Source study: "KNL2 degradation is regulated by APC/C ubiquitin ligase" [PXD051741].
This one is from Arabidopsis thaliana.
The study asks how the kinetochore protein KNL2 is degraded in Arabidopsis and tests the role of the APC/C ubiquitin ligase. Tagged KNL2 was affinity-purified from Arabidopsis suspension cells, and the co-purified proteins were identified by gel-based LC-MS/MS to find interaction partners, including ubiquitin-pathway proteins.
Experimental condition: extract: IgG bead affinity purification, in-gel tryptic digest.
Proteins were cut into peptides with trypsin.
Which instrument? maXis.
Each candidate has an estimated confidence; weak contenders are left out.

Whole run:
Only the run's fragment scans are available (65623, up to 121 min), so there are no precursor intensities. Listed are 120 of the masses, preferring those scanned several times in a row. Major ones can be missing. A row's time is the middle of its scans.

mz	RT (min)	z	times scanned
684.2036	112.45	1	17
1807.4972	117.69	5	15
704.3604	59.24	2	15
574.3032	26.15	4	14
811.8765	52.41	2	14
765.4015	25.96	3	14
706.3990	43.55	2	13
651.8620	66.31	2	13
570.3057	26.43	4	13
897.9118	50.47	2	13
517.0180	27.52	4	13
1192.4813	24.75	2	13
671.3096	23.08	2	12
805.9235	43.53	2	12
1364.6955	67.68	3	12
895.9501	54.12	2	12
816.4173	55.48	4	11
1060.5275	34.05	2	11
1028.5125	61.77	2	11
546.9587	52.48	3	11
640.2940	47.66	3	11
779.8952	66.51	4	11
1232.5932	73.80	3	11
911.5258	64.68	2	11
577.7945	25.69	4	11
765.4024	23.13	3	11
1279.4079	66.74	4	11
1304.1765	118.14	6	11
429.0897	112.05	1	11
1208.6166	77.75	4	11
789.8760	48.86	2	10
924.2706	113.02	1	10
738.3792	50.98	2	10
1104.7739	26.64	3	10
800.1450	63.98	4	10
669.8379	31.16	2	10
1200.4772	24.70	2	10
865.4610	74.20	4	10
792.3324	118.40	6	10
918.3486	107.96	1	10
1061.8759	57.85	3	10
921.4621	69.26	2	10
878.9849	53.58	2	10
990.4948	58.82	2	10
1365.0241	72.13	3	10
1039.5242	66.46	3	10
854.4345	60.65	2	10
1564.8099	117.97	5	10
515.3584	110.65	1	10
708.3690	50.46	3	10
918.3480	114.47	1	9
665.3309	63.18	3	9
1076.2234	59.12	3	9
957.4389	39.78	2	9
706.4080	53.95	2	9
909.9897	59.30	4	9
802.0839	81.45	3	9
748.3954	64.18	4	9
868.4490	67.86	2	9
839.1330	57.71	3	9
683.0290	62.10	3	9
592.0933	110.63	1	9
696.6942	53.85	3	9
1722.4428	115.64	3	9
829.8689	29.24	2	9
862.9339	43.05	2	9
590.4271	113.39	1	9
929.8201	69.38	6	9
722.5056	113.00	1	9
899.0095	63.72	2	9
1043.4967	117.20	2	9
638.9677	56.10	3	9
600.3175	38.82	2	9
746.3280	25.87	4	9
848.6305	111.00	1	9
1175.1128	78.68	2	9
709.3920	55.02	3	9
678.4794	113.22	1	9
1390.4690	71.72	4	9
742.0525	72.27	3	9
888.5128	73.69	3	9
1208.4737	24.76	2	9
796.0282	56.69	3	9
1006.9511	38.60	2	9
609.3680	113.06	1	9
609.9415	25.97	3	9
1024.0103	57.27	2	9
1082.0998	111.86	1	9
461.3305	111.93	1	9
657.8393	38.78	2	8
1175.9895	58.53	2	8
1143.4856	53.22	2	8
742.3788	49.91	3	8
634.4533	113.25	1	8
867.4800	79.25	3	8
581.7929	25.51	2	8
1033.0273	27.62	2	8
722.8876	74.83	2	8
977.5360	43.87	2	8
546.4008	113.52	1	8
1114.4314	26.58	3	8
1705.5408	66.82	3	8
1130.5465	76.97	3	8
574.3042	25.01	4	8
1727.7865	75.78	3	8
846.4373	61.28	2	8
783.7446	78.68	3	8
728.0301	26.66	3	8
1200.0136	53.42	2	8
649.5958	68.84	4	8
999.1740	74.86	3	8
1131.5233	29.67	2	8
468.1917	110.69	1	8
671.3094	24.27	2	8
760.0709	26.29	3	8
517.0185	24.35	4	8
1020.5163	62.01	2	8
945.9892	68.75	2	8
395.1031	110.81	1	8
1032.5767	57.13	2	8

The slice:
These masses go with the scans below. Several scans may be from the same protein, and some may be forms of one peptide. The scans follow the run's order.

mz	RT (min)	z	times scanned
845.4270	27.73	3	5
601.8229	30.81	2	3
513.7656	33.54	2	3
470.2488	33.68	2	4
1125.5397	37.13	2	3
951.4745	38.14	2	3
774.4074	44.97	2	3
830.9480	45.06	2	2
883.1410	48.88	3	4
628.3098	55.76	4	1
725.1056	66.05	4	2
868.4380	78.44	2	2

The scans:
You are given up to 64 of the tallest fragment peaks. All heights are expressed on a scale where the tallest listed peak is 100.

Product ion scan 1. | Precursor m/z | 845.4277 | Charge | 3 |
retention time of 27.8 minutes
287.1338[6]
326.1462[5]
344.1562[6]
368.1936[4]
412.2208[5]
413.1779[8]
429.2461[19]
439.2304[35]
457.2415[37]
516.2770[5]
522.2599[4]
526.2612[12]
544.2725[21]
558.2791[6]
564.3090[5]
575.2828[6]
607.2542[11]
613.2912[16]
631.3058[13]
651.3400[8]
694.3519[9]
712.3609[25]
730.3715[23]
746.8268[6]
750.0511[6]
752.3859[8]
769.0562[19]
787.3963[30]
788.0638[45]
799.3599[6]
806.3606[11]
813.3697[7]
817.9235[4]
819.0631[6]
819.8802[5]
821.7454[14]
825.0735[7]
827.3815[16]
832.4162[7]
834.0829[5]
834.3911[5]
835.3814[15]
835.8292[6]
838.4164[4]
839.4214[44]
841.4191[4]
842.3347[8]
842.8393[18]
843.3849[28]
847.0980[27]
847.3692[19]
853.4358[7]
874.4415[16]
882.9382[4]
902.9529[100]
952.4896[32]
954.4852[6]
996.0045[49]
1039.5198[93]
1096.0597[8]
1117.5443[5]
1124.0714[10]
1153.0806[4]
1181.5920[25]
Labelled peaks: 564.3090 (y5) | 651.3400 (y6 +S) | 752.3859 (y7 +T) | 853.4358 (y8 +T) | 954.4852 (y9 +T) | 1117.5443 (y10 +Y) | 874.4415 (y17++) | 902.9529 (y18++ +G) | 952.4896 (y19++ +V) | 996.0045 (y20++ +S) | 1039.5198 (y21++ +S) | 1096.0597 (y22++ +L) | 1153.0806 (y24++ +GG) | 769.0562 (y24+++) | 1181.5920 (y25++ +G) | 788.0638 (y25+++) | 821.7454 (y26+++ +T) | 287.1338 (b4) | 344.1562 (b5 +G) | 457.2415 (b6 +L) | 544.2725 (b7 +S) | 631.3058 (b8 +S) | 730.3715 (b9 +V) | 787.3963 (b10 +G) | 841.4191 (b19++) | 326.1462 (b5-H2O) | 439.2304 (b6-H2O) | 526.2612 (b7-H2O) | 613.2912 (b8-H2O) | 712.3609 (b9-H2O) | 832.4162 (b19-H2O++) | 882.9382 (b20-H2O++) | 429.2461 (a6) | 516.2770 (a7) | 839.4214 (prec-H2O+++)
Top candidate: ATGGGLSSVGGGSSTIKYTTTSSSSRK - 0.99

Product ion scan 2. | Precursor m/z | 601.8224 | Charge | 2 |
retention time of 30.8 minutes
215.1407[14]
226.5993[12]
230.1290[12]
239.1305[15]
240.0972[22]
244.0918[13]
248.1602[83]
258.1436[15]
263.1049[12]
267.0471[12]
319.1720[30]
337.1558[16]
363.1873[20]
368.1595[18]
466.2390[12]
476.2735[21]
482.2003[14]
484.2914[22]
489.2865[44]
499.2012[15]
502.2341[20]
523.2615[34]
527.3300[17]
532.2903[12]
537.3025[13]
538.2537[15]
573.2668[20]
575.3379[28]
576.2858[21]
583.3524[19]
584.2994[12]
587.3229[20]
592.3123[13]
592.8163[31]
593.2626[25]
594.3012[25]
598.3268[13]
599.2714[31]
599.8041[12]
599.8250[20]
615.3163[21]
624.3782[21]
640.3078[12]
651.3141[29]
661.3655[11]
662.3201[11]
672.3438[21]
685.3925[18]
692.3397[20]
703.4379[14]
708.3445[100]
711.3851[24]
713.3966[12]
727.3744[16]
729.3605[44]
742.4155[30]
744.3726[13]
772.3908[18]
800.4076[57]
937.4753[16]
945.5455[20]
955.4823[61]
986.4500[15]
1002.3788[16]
Labelled peaks: 248.1602 (y2 +TK) | 363.1873 (y3 +D) | 476.2735 (y4 +L) | 575.3379 (y5 +V) | 703.4379 (y6 +K) | 945.5455 (y8 +QN) | 537.3025 (y9++ +Q) | 727.3744 (b6) | 955.4823 (b8 +LD) | 240.0972 (b2-H2O) | 368.1595 (b3-H2O) | 482.2003 (b4-H2O) | 937.4753 (b8-H2O) | 592.8163 (prec-H2O++)
Top candidate: EQQNKVLDTK - 0.99

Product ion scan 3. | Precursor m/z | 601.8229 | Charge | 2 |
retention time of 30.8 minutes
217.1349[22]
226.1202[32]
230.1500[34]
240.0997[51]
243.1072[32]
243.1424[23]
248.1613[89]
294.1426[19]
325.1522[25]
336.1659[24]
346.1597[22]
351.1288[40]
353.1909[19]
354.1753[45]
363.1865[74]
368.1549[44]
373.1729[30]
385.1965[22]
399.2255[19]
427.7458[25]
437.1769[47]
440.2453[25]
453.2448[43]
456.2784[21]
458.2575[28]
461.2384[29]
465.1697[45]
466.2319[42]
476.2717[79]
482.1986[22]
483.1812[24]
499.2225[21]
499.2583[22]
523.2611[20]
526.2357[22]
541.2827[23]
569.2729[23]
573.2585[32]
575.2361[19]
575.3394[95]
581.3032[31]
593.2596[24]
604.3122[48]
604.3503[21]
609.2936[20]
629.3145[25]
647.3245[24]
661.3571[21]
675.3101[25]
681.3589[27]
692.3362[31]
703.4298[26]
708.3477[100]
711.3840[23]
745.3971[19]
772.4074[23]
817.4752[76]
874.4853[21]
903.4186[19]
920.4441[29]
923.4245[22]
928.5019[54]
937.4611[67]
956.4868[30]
Same precursor as scan 2 and at about the same time. The peaks in common include that scan's y2, y3, y4, y5 and y6.
Labelled peaks: 248.1613 (y2 +TK) | 363.1865 (y3 +D) | 476.2717 (y4 +L) | 575.3394 (y5 +V) | 703.4298 (y6 +K) | 817.4752 (y7 +N) | 230.1500 (y2-H2O) | 346.1597 (y3-NH3) | 458.2575 (y4-H2O) | 928.5019 (y8-NH3) | 240.0997 (b2-H2O) | 368.1549 (b3-H2O) | 482.1986 (b4-H2O) | 483.1812 (b4-NH3) | 937.4611 (b8-H2O) | 456.2784 (internal KVLD) | 499.2583 (internal QQNK)
Top candidate: EQQNKVLDTK - 0.99

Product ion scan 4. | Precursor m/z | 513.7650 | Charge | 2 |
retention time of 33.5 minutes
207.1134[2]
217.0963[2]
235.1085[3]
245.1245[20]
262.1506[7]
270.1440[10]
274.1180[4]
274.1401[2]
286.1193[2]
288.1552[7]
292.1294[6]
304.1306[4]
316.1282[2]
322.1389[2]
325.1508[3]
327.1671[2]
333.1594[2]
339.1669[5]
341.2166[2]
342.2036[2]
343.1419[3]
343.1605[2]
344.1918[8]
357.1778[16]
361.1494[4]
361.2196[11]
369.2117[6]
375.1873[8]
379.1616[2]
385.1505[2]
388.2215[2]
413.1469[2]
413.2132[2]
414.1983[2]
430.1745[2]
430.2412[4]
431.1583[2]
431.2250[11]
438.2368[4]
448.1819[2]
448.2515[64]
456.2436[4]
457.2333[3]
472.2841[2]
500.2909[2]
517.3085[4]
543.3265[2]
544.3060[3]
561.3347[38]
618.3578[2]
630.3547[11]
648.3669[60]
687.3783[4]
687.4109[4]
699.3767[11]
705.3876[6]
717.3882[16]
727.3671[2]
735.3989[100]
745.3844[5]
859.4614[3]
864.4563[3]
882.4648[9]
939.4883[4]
Labelled peaks: 262.1506 (y2 +SR) | 361.2196 (y3 +V) | 448.2515 (y4 +S) | 561.3347 (y5 +I) | 648.3669 (y6 +S) | 735.3989 (y7 +S) | 882.4648 (y8 +F) | 939.4883 (y9 +G) | 292.1294 (b3 +SGF) | 379.1616 (b4 +S) | 245.1245 (y2-NH3) | 344.1918 (y3-NH3) | 430.2412 (y4-H2O) | 431.2250 (y4-NH3) | 543.3265 (y5-H2O) | 544.3060 (y5-NH3) | 630.3547 (y6-H2O) | 717.3882 (y7-H2O) | 864.4563 (y8-H2O) | 274.1180 (b3-H2O) | 361.1494 (b4-H2O) | 448.1819 (b5-H2O) | 207.1134 (internal FS-CO) | 217.0963 (internal FS-H2O) | 235.1085 (internal FS) | 270.1440 (internal SSI-H2O) | 274.1401 (internal SVS) | 288.1552 (internal SSI) | 304.1306 (internal FSS-H2O) | 322.1389 (internal FSS) | 375.1873 (internal SSIS)
Top candidate: SGFSSISVSR - 0.99

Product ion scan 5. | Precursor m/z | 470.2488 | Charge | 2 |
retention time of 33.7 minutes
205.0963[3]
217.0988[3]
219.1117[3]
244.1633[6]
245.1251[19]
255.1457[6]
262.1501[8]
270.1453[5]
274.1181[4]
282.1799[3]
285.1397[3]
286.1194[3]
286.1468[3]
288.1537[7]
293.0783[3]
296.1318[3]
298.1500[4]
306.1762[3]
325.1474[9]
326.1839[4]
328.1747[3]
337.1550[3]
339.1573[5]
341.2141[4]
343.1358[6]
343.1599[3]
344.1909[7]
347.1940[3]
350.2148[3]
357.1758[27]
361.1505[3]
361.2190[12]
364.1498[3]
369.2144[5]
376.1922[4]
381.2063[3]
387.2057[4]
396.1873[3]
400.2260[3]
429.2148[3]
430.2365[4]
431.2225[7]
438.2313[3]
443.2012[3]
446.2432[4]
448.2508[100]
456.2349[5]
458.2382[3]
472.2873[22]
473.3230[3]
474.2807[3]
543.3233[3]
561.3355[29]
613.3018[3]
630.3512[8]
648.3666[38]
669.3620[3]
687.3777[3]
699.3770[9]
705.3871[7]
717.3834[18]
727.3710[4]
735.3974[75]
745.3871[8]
Relative to scan 4, this peptide measures about 87.03 Da lighter. Recurring here: scan 4's y2, y3, y4, y5, y6 and y7. Moved by the same mass: that scan's b3 to 205.0963 (b2 here).
Labelled peaks: 262.1501 (y2 +SR) | 361.2190 (y3 +V) | 448.2508 (y4 +S) | 561.3355 (y5 +I) | 648.3666 (y6 +S) | 735.3974 (y7 +S) | 205.0963 (b2 +GF) | 245.1251 (y2-NH3) | 344.1909 (y3-NH3) | 430.2365 (y4-H2O) | 431.2225 (y4-NH3) | 543.3233 (y5-H2O) | 630.3512 (y6-H2O) | 717.3834 (y7-H2O) | 274.1181 (b3-H2O) | 361.1505 (b4-H2O) | 270.1453 (internal SSI-H2O) | 288.1537 (internal SSI)
Top candidate: GFSSISVSR - 0.99

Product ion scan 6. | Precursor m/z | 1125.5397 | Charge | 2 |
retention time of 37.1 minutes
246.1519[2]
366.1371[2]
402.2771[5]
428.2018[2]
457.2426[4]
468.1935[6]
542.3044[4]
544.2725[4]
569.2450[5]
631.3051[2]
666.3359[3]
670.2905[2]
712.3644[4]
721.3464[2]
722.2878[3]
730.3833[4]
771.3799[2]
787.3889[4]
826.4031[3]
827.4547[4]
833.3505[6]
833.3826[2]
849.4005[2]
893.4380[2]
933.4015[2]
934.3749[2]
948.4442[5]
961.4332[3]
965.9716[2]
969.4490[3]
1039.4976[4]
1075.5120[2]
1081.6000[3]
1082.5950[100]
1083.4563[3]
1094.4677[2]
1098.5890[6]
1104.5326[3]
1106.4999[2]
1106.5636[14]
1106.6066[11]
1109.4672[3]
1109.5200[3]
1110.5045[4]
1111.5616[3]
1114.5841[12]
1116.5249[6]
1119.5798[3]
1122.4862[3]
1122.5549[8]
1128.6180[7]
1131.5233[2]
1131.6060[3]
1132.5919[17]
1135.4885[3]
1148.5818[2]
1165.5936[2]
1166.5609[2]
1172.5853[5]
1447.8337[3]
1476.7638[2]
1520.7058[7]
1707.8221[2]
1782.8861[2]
Relative to scan 1, this peptide measures about 284.20 Da lighter. Recurring here: that scan's b6, b7, b8, b9 and b10. Shifted by that mass, divided by the ion's charge: that scan's y7 to 468.1935 (y5 here), y8 to 569.2450 (y6 here), y9 to 670.2905 (y7 here), y10 to 833.3505 (y8 here), y25++ to 1039.4976 (y23++ here).
Labelled peaks: 468.1935 (y5) | 569.2450 (y6 +T) | 670.2905 (y7 +T) | 833.3505 (y8 +Y) | 961.4332 (y9 +K) | 1520.7058 (y16) | 1039.4976 (y23++) | 457.2426 (b6) | 544.2725 (b7 +S) | 631.3051 (b8 +S) | 730.3833 (b9 +V) | 787.3889 (b10 +G) | 1075.5120 (b14) | 1782.8861 (b20) | 712.3644 (b9-H2O) | 826.4031 (b11-H2O) | 1116.5249 (prec-H2O++)
Top candidate: ATGGGLSSVGGGSSTIKYTTTSSSS - 0.99

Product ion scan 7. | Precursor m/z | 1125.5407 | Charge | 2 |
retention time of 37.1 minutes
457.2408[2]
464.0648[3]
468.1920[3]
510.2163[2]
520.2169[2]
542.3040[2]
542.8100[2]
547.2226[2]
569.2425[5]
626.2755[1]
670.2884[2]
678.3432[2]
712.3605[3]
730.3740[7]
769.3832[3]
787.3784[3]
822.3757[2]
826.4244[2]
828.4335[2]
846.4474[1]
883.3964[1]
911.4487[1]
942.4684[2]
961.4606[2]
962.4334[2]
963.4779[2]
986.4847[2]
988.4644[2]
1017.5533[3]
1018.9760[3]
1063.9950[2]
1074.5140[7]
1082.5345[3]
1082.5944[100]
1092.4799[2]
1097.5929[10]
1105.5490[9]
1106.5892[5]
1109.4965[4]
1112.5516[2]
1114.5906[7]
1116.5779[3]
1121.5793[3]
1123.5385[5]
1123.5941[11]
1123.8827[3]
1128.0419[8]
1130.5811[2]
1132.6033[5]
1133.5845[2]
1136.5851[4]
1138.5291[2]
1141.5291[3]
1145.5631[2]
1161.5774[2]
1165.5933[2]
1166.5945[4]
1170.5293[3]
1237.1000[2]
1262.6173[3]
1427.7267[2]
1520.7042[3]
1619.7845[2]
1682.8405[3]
The same precursor as scan 6 and at about the same time. Recurring here: that scan's b6, b9, y5, y6, y7 and y16.
Labelled peaks: 468.1920 (y5) | 569.2425 (y6 +T) | 670.2884 (y7 +T) | 961.4606 (y9 +KY) | 1074.5140 (y10 +I) | 1262.6173 (y12 +ST) | 1520.7042 (y16) | 1619.7845 (y17 +V) | 457.2408 (b6) | 730.3740 (b9 +SSV) | 988.4644 (b13) | 942.4684 (b21++) | 712.3605 (b9-H2O) | 769.3832 (b10-H2O) | 1063.9950 (b24-H2O++)
Top candidate: ATGGGLSSVGGGSSTIKYTTTSSSS - 0.90

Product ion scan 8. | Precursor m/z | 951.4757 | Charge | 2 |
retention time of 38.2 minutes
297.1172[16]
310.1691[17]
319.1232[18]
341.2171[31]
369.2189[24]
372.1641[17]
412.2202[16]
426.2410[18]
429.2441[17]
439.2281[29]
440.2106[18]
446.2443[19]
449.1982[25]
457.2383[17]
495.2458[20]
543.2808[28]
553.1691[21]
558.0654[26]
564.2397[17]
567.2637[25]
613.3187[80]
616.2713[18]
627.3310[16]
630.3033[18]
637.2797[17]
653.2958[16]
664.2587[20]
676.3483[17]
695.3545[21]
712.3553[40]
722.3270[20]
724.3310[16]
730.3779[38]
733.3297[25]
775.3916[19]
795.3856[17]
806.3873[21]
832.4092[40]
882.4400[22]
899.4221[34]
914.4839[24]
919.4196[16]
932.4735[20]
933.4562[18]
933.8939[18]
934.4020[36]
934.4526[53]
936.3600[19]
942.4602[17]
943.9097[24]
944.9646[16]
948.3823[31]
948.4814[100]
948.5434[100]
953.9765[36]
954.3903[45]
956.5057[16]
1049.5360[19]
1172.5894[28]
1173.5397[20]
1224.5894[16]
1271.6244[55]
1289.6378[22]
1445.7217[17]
Relative to scan 6, this peptide measures about 348.13 Da lighter. Shared peaks include that scan's b6 and b9. Moved by the same mass: scan 6's y9 to 613.3187 (y5 here), y16 to 1172.5894 (y12 here).
Labelled peaks: 613.3187 (y5) | 914.4839 (y8 +STI) | 1172.5894 (y12) | 1271.6244 (y13 +V) | 1445.7217 (y15 +SS) | 457.2383 (b6) | 730.3779 (b9 +SSV) | 1289.6378 (b16) | 627.3310 (y13-H2O++) | 439.2281 (b6-H2O) | 712.3553 (b9-H2O) | 832.4092 (b19-H2O++) | 429.2441 (a6) | 942.4602 (prec-H2O++)
Top candidate: ATGGGLSSVGGGSSTIKYTTT - 0.70 / anything else - 0.30

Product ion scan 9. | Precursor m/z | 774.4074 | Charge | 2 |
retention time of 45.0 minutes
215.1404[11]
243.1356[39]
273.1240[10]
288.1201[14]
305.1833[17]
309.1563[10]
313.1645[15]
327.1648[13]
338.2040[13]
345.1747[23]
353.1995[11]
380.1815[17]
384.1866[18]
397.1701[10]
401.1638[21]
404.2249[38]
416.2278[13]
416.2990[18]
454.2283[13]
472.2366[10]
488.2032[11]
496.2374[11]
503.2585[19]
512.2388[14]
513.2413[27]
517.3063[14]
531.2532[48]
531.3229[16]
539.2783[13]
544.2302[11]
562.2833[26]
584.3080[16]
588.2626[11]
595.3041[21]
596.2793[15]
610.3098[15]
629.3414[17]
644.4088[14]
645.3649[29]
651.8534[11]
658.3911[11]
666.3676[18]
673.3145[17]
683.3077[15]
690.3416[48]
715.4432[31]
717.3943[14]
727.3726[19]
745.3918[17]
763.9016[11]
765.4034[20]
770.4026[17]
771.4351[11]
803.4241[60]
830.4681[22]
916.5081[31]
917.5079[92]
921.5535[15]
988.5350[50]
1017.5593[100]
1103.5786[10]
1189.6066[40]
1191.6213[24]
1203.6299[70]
Labelled peaks: 305.1833 (y3 +GTK) | 562.2833 (y5 +EQ) | 690.3416 (y6 +Q) | 803.4241 (y7 +L) | 916.5081 (y8 +L) | 1017.5593 (y9 +T) | 1203.6299 (y10 +W) | 666.3676 (y11++ +K) | 345.1747 (b3 +DTK) | 531.2532 (b4 +W) | 745.3918 (b6 +TL) | 673.3145 (y6-NH3) | 327.1648 (b3-H2O) | 513.2413 (b4-H2O) | 727.3726 (b6-H2O) | 503.2585 (a4) | 717.3943 (a6) | 765.4034 (prec-H2O++) | 416.2278 (internal TKW)
Top candidate: DTKWTLLQEQGTK - 0.99

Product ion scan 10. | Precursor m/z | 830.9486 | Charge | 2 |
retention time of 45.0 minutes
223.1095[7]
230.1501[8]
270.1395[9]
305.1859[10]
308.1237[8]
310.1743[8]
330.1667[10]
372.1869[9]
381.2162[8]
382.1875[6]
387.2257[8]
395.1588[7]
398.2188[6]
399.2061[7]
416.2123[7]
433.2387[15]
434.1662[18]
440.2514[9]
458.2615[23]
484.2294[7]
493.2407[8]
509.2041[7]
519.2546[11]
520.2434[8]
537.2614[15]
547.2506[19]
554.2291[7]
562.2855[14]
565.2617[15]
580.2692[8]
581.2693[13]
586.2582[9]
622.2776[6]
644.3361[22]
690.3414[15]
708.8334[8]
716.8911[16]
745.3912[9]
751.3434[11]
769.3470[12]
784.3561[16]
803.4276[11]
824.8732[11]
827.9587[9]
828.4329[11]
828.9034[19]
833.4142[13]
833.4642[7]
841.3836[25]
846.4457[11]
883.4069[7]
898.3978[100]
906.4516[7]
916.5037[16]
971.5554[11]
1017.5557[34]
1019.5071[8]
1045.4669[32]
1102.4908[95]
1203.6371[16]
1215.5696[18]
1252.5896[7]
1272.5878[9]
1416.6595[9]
Compared with scan 9, the neutral mass is about 113.08 Da heavier. The peaks in common include that scan's y3, y5, y6, y7, y8, y9 and y10. Moved by the same mass: scan 9's b3 to 458.2615 (b4 here), b4 to 644.3361 (b5 here).
Labelled peaks: 305.1859 (y3 +GTK) | 433.2387 (y4 +Q) | 562.2855 (y5 +E) | 690.3414 (y6 +Q) | 803.4276 (y7 +L) | 916.5037 (y8 +L) | 1017.5557 (y9 +T) | 1203.6371 (y10 +W) | 716.8911 (y12++ +TK) | 330.1667 (b3 +LDT) | 458.2615 (b4 +K) | 644.3361 (b5 +W) | 745.3912 (b6 +T) | 971.5554 (b8 +LL) | 230.1501 (y2-H2O) | 416.2123 (y4-NH3) | 440.2514 (b4-H2O)
Top candidate: LDTKWTLLQEQGTK - 0.99

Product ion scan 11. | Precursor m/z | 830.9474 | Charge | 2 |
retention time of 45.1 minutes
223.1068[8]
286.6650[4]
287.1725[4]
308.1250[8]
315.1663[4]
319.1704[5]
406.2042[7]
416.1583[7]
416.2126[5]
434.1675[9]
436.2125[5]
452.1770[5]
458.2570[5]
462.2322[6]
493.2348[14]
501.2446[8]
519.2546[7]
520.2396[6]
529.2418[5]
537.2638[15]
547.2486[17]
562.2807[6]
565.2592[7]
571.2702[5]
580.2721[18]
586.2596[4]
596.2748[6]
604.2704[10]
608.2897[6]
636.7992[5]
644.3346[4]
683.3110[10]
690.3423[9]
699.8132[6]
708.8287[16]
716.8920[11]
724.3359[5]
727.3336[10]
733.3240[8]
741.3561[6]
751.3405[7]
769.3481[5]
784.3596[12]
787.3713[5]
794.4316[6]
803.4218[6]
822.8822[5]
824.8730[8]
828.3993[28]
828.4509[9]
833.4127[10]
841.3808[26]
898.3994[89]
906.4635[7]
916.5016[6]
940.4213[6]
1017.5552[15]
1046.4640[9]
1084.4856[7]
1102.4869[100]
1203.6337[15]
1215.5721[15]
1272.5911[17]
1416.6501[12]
Same precursor as scan 10 and at about the same time. The peaks in common include scan 10's b5, y5, y6, y7, y8, y9, y10 and y12++.
Labelled peaks: 562.2807 (y5) | 690.3423 (y6 +Q) | 803.4218 (y7 +L) | 916.5016 (y8 +L) | 1017.5552 (y9 +T) | 1203.6337 (y10 +W) | 716.8920 (y12++ +TK) | 458.2570 (b4) | 644.3346 (b5 +W) | 287.1725 (y3-H2O) | 416.2126 (y4-NH3)
Top candidate: LDTKWTLLQEQGTK - 0.90

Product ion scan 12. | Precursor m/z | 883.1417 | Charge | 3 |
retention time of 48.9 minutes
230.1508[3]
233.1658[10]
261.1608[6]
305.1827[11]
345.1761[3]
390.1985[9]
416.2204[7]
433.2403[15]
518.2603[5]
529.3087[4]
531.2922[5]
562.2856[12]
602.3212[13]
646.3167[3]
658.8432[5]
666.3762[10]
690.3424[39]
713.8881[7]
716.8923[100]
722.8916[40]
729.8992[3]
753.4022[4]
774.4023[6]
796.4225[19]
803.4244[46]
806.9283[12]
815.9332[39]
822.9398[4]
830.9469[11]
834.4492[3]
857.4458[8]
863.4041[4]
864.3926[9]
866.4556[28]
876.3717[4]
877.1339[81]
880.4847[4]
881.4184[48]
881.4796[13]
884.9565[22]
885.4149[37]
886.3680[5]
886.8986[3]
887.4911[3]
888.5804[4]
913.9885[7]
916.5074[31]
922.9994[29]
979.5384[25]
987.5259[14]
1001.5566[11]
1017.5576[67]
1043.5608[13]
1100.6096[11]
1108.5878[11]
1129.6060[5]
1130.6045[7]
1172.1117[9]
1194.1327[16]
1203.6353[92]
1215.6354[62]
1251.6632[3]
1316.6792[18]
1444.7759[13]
Compared with scan 10, the neutral mass is about 986.52 Da heavier. Recurring here: that scan's y4, y5, y6, y7, y8, y9, y10 and y12++. Shifted by that mass: that scan's b3 to 1316.6792 (b11 here), b4 to 1444.7759 (b12 here).
Labelled peaks: 305.1827 (y3 +GTK) | 433.2403 (y4 +Q) | 562.2856 (y5 +E) | 690.3424 (y6 +Q) | 803.4244 (y7 +L) | 916.5074 (y8 +L) | 1017.5576 (y9 +T) | 1203.6353 (y10 +W) | 602.3212 (y10++) | 666.3762 (y11++ +K) | 716.8923 (y12++ +T) | 774.4023 (y13++ +D) | 830.9469 (y14++ +L) | 880.4847 (y15++ +V) | 1001.5566 (y17++ +NK) | 1129.6060 (y19++ +QQ) | 1194.1327 (y20++ +E) | 796.4225 (y20+++) | 261.1608 (b2 +FL) | 390.1985 (b3 +E) | 518.2603 (b4 +Q) | 646.3167 (b5 +Q) | 987.5259 (b8 +NKV) | 1100.6096 (b9 +L) | 1215.6354 (b10 +D) | 1316.6792 (b11 +T) | 658.8432 (b11++) | 1444.7759 (b12 +K) | 722.8916 (b12++) | 815.9332 (b13++ +W) | 866.4556 (b14++ +T) | 922.9994 (b15++ +L) | 979.5384 (b16++ +L) | 1043.5608 (b17++ +Q) | 1172.1117 (b19++ +EQ) | 230.1508 (y2-H2O) | 713.8881 (b12-H2O++) | 806.9283 (b13-H2O++) | 857.4458 (b14-H2O++) | 913.9885 (b15-H2O++) | 233.1658 (a2) | 877.1339 (prec-H2O+++) | 345.1761 (internal DTK) | 529.3087 (internal KWTL)
Top candidate: FLEQQNKVLDTKWTLLQEQGTK - 0.99

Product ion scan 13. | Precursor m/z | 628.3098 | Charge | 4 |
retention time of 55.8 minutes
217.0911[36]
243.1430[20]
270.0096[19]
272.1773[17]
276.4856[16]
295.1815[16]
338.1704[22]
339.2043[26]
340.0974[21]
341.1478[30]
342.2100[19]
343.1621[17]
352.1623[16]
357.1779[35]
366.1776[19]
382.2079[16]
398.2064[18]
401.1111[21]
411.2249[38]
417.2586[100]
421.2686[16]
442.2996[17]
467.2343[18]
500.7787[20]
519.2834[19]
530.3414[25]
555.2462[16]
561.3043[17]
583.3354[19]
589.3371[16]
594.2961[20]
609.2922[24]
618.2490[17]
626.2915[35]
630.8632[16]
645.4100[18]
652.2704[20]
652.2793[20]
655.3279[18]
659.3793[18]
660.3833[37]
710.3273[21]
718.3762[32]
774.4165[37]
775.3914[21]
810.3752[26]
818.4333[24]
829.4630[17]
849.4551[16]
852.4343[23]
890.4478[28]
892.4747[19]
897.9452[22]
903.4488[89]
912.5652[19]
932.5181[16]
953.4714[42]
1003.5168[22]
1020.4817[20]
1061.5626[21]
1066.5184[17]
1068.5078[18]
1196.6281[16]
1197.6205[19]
Labelled peaks: 417.2586 (y3 +NKR) | 530.3414 (y4 +I) | 659.3793 (y5 +E) | 774.4165 (y6 +D) | 903.4488 (y7 +E) | 1066.5184 (y8 +Y) | 1003.5168 (y16++) | 618.2490 (b5) | 357.1779 (internal QDL)
Top candidate: NM(ox)QDLVEDLKNKYEDEINKR - 0.90

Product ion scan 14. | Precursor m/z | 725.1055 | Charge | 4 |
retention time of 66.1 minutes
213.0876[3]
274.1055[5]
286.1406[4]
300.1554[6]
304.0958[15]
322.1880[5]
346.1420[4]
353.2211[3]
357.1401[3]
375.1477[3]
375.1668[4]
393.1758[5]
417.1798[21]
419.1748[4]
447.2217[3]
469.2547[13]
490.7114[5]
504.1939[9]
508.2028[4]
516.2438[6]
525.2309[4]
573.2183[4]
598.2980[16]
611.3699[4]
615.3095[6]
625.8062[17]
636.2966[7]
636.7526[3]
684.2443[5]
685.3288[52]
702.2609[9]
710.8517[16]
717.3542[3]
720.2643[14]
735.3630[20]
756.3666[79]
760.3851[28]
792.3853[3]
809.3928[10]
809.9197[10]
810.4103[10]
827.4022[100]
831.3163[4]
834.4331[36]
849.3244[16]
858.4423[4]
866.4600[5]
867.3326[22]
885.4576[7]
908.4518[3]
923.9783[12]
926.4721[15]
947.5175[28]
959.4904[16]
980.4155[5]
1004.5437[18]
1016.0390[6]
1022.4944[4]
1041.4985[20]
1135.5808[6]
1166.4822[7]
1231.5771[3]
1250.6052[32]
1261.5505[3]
Labelled peaks: no ion series assigned
Top candidate: unidentified

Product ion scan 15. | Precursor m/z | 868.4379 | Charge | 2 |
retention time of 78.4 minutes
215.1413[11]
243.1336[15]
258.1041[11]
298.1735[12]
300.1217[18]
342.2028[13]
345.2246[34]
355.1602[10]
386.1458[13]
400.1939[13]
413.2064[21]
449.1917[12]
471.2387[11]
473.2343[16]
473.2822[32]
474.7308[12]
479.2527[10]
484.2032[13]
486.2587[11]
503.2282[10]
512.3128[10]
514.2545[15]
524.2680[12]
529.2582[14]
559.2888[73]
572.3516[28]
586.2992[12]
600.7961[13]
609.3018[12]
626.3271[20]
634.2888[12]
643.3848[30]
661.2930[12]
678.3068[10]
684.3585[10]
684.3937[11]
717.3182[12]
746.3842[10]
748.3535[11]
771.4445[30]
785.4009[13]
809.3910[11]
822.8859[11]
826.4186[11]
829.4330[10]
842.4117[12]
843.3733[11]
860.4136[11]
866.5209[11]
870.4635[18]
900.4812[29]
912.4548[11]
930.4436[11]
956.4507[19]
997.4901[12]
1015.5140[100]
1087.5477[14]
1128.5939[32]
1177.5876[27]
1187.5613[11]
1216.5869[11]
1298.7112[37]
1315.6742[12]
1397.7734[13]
Labelled peaks: no ion series assigned
Top candidate: unassigned

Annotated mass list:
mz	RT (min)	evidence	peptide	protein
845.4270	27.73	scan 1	ATGGGLSSVGGGSSTIKYTTTSSSSRK	KRT6B of Homo sapiens (or a close relative), a contaminant
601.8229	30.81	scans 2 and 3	EQQNKVLDTK	KRT6B of Homo sapiens (or a close relative), a contaminant
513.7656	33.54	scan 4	SGFSSISVSR	KRT6B of Homo sapiens (or a close relative), a contaminant
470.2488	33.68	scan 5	GFSSISVSR	KRT6B of Homo sapiens (or a close relative), a contaminant
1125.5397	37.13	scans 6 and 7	ATGGGLSSVGGGSSTIKYTTTSSSS	KRT6B of Homo sapiens (or a close relative), a contaminant
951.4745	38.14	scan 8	ATGGGLSSVGGGSSTIKYTTT (uncertain)	KRT6B of Homo sapiens (or a close relative), a contaminant, if the peptide is right
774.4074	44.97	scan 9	DTKWTLLQEQGTK	KRT6B of Homo sapiens (or a close relative), a contaminant
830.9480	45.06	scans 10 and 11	LDTKWTLLQEQGTK	KRT6B of Homo sapiens (or a close relative), a contaminant
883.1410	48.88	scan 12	FLEQQNKVLDTKWTLLQEQGTK	KRT6B of Homo sapiens (or a close relative), a contaminant
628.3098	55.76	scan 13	NM(ox)QDLVEDLKNKYEDEINKR	KRT6B of Homo sapiens (or a close relative), a contaminant
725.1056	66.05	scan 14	unknown	-
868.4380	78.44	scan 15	unknown	-

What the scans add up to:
- Scans 1, 2, 3, 4, 5, 6, 7, 9, 10, 11, 12 and 13: 9 peptides of Keratin, type II cytoskeletal 6B (KRT6B, P04259, Homo sapiens), a common contaminant. These scans cover residues 31-40, 183-204, 241-260 and 534-560 of its 564 residues. Scan 8 may belong here too.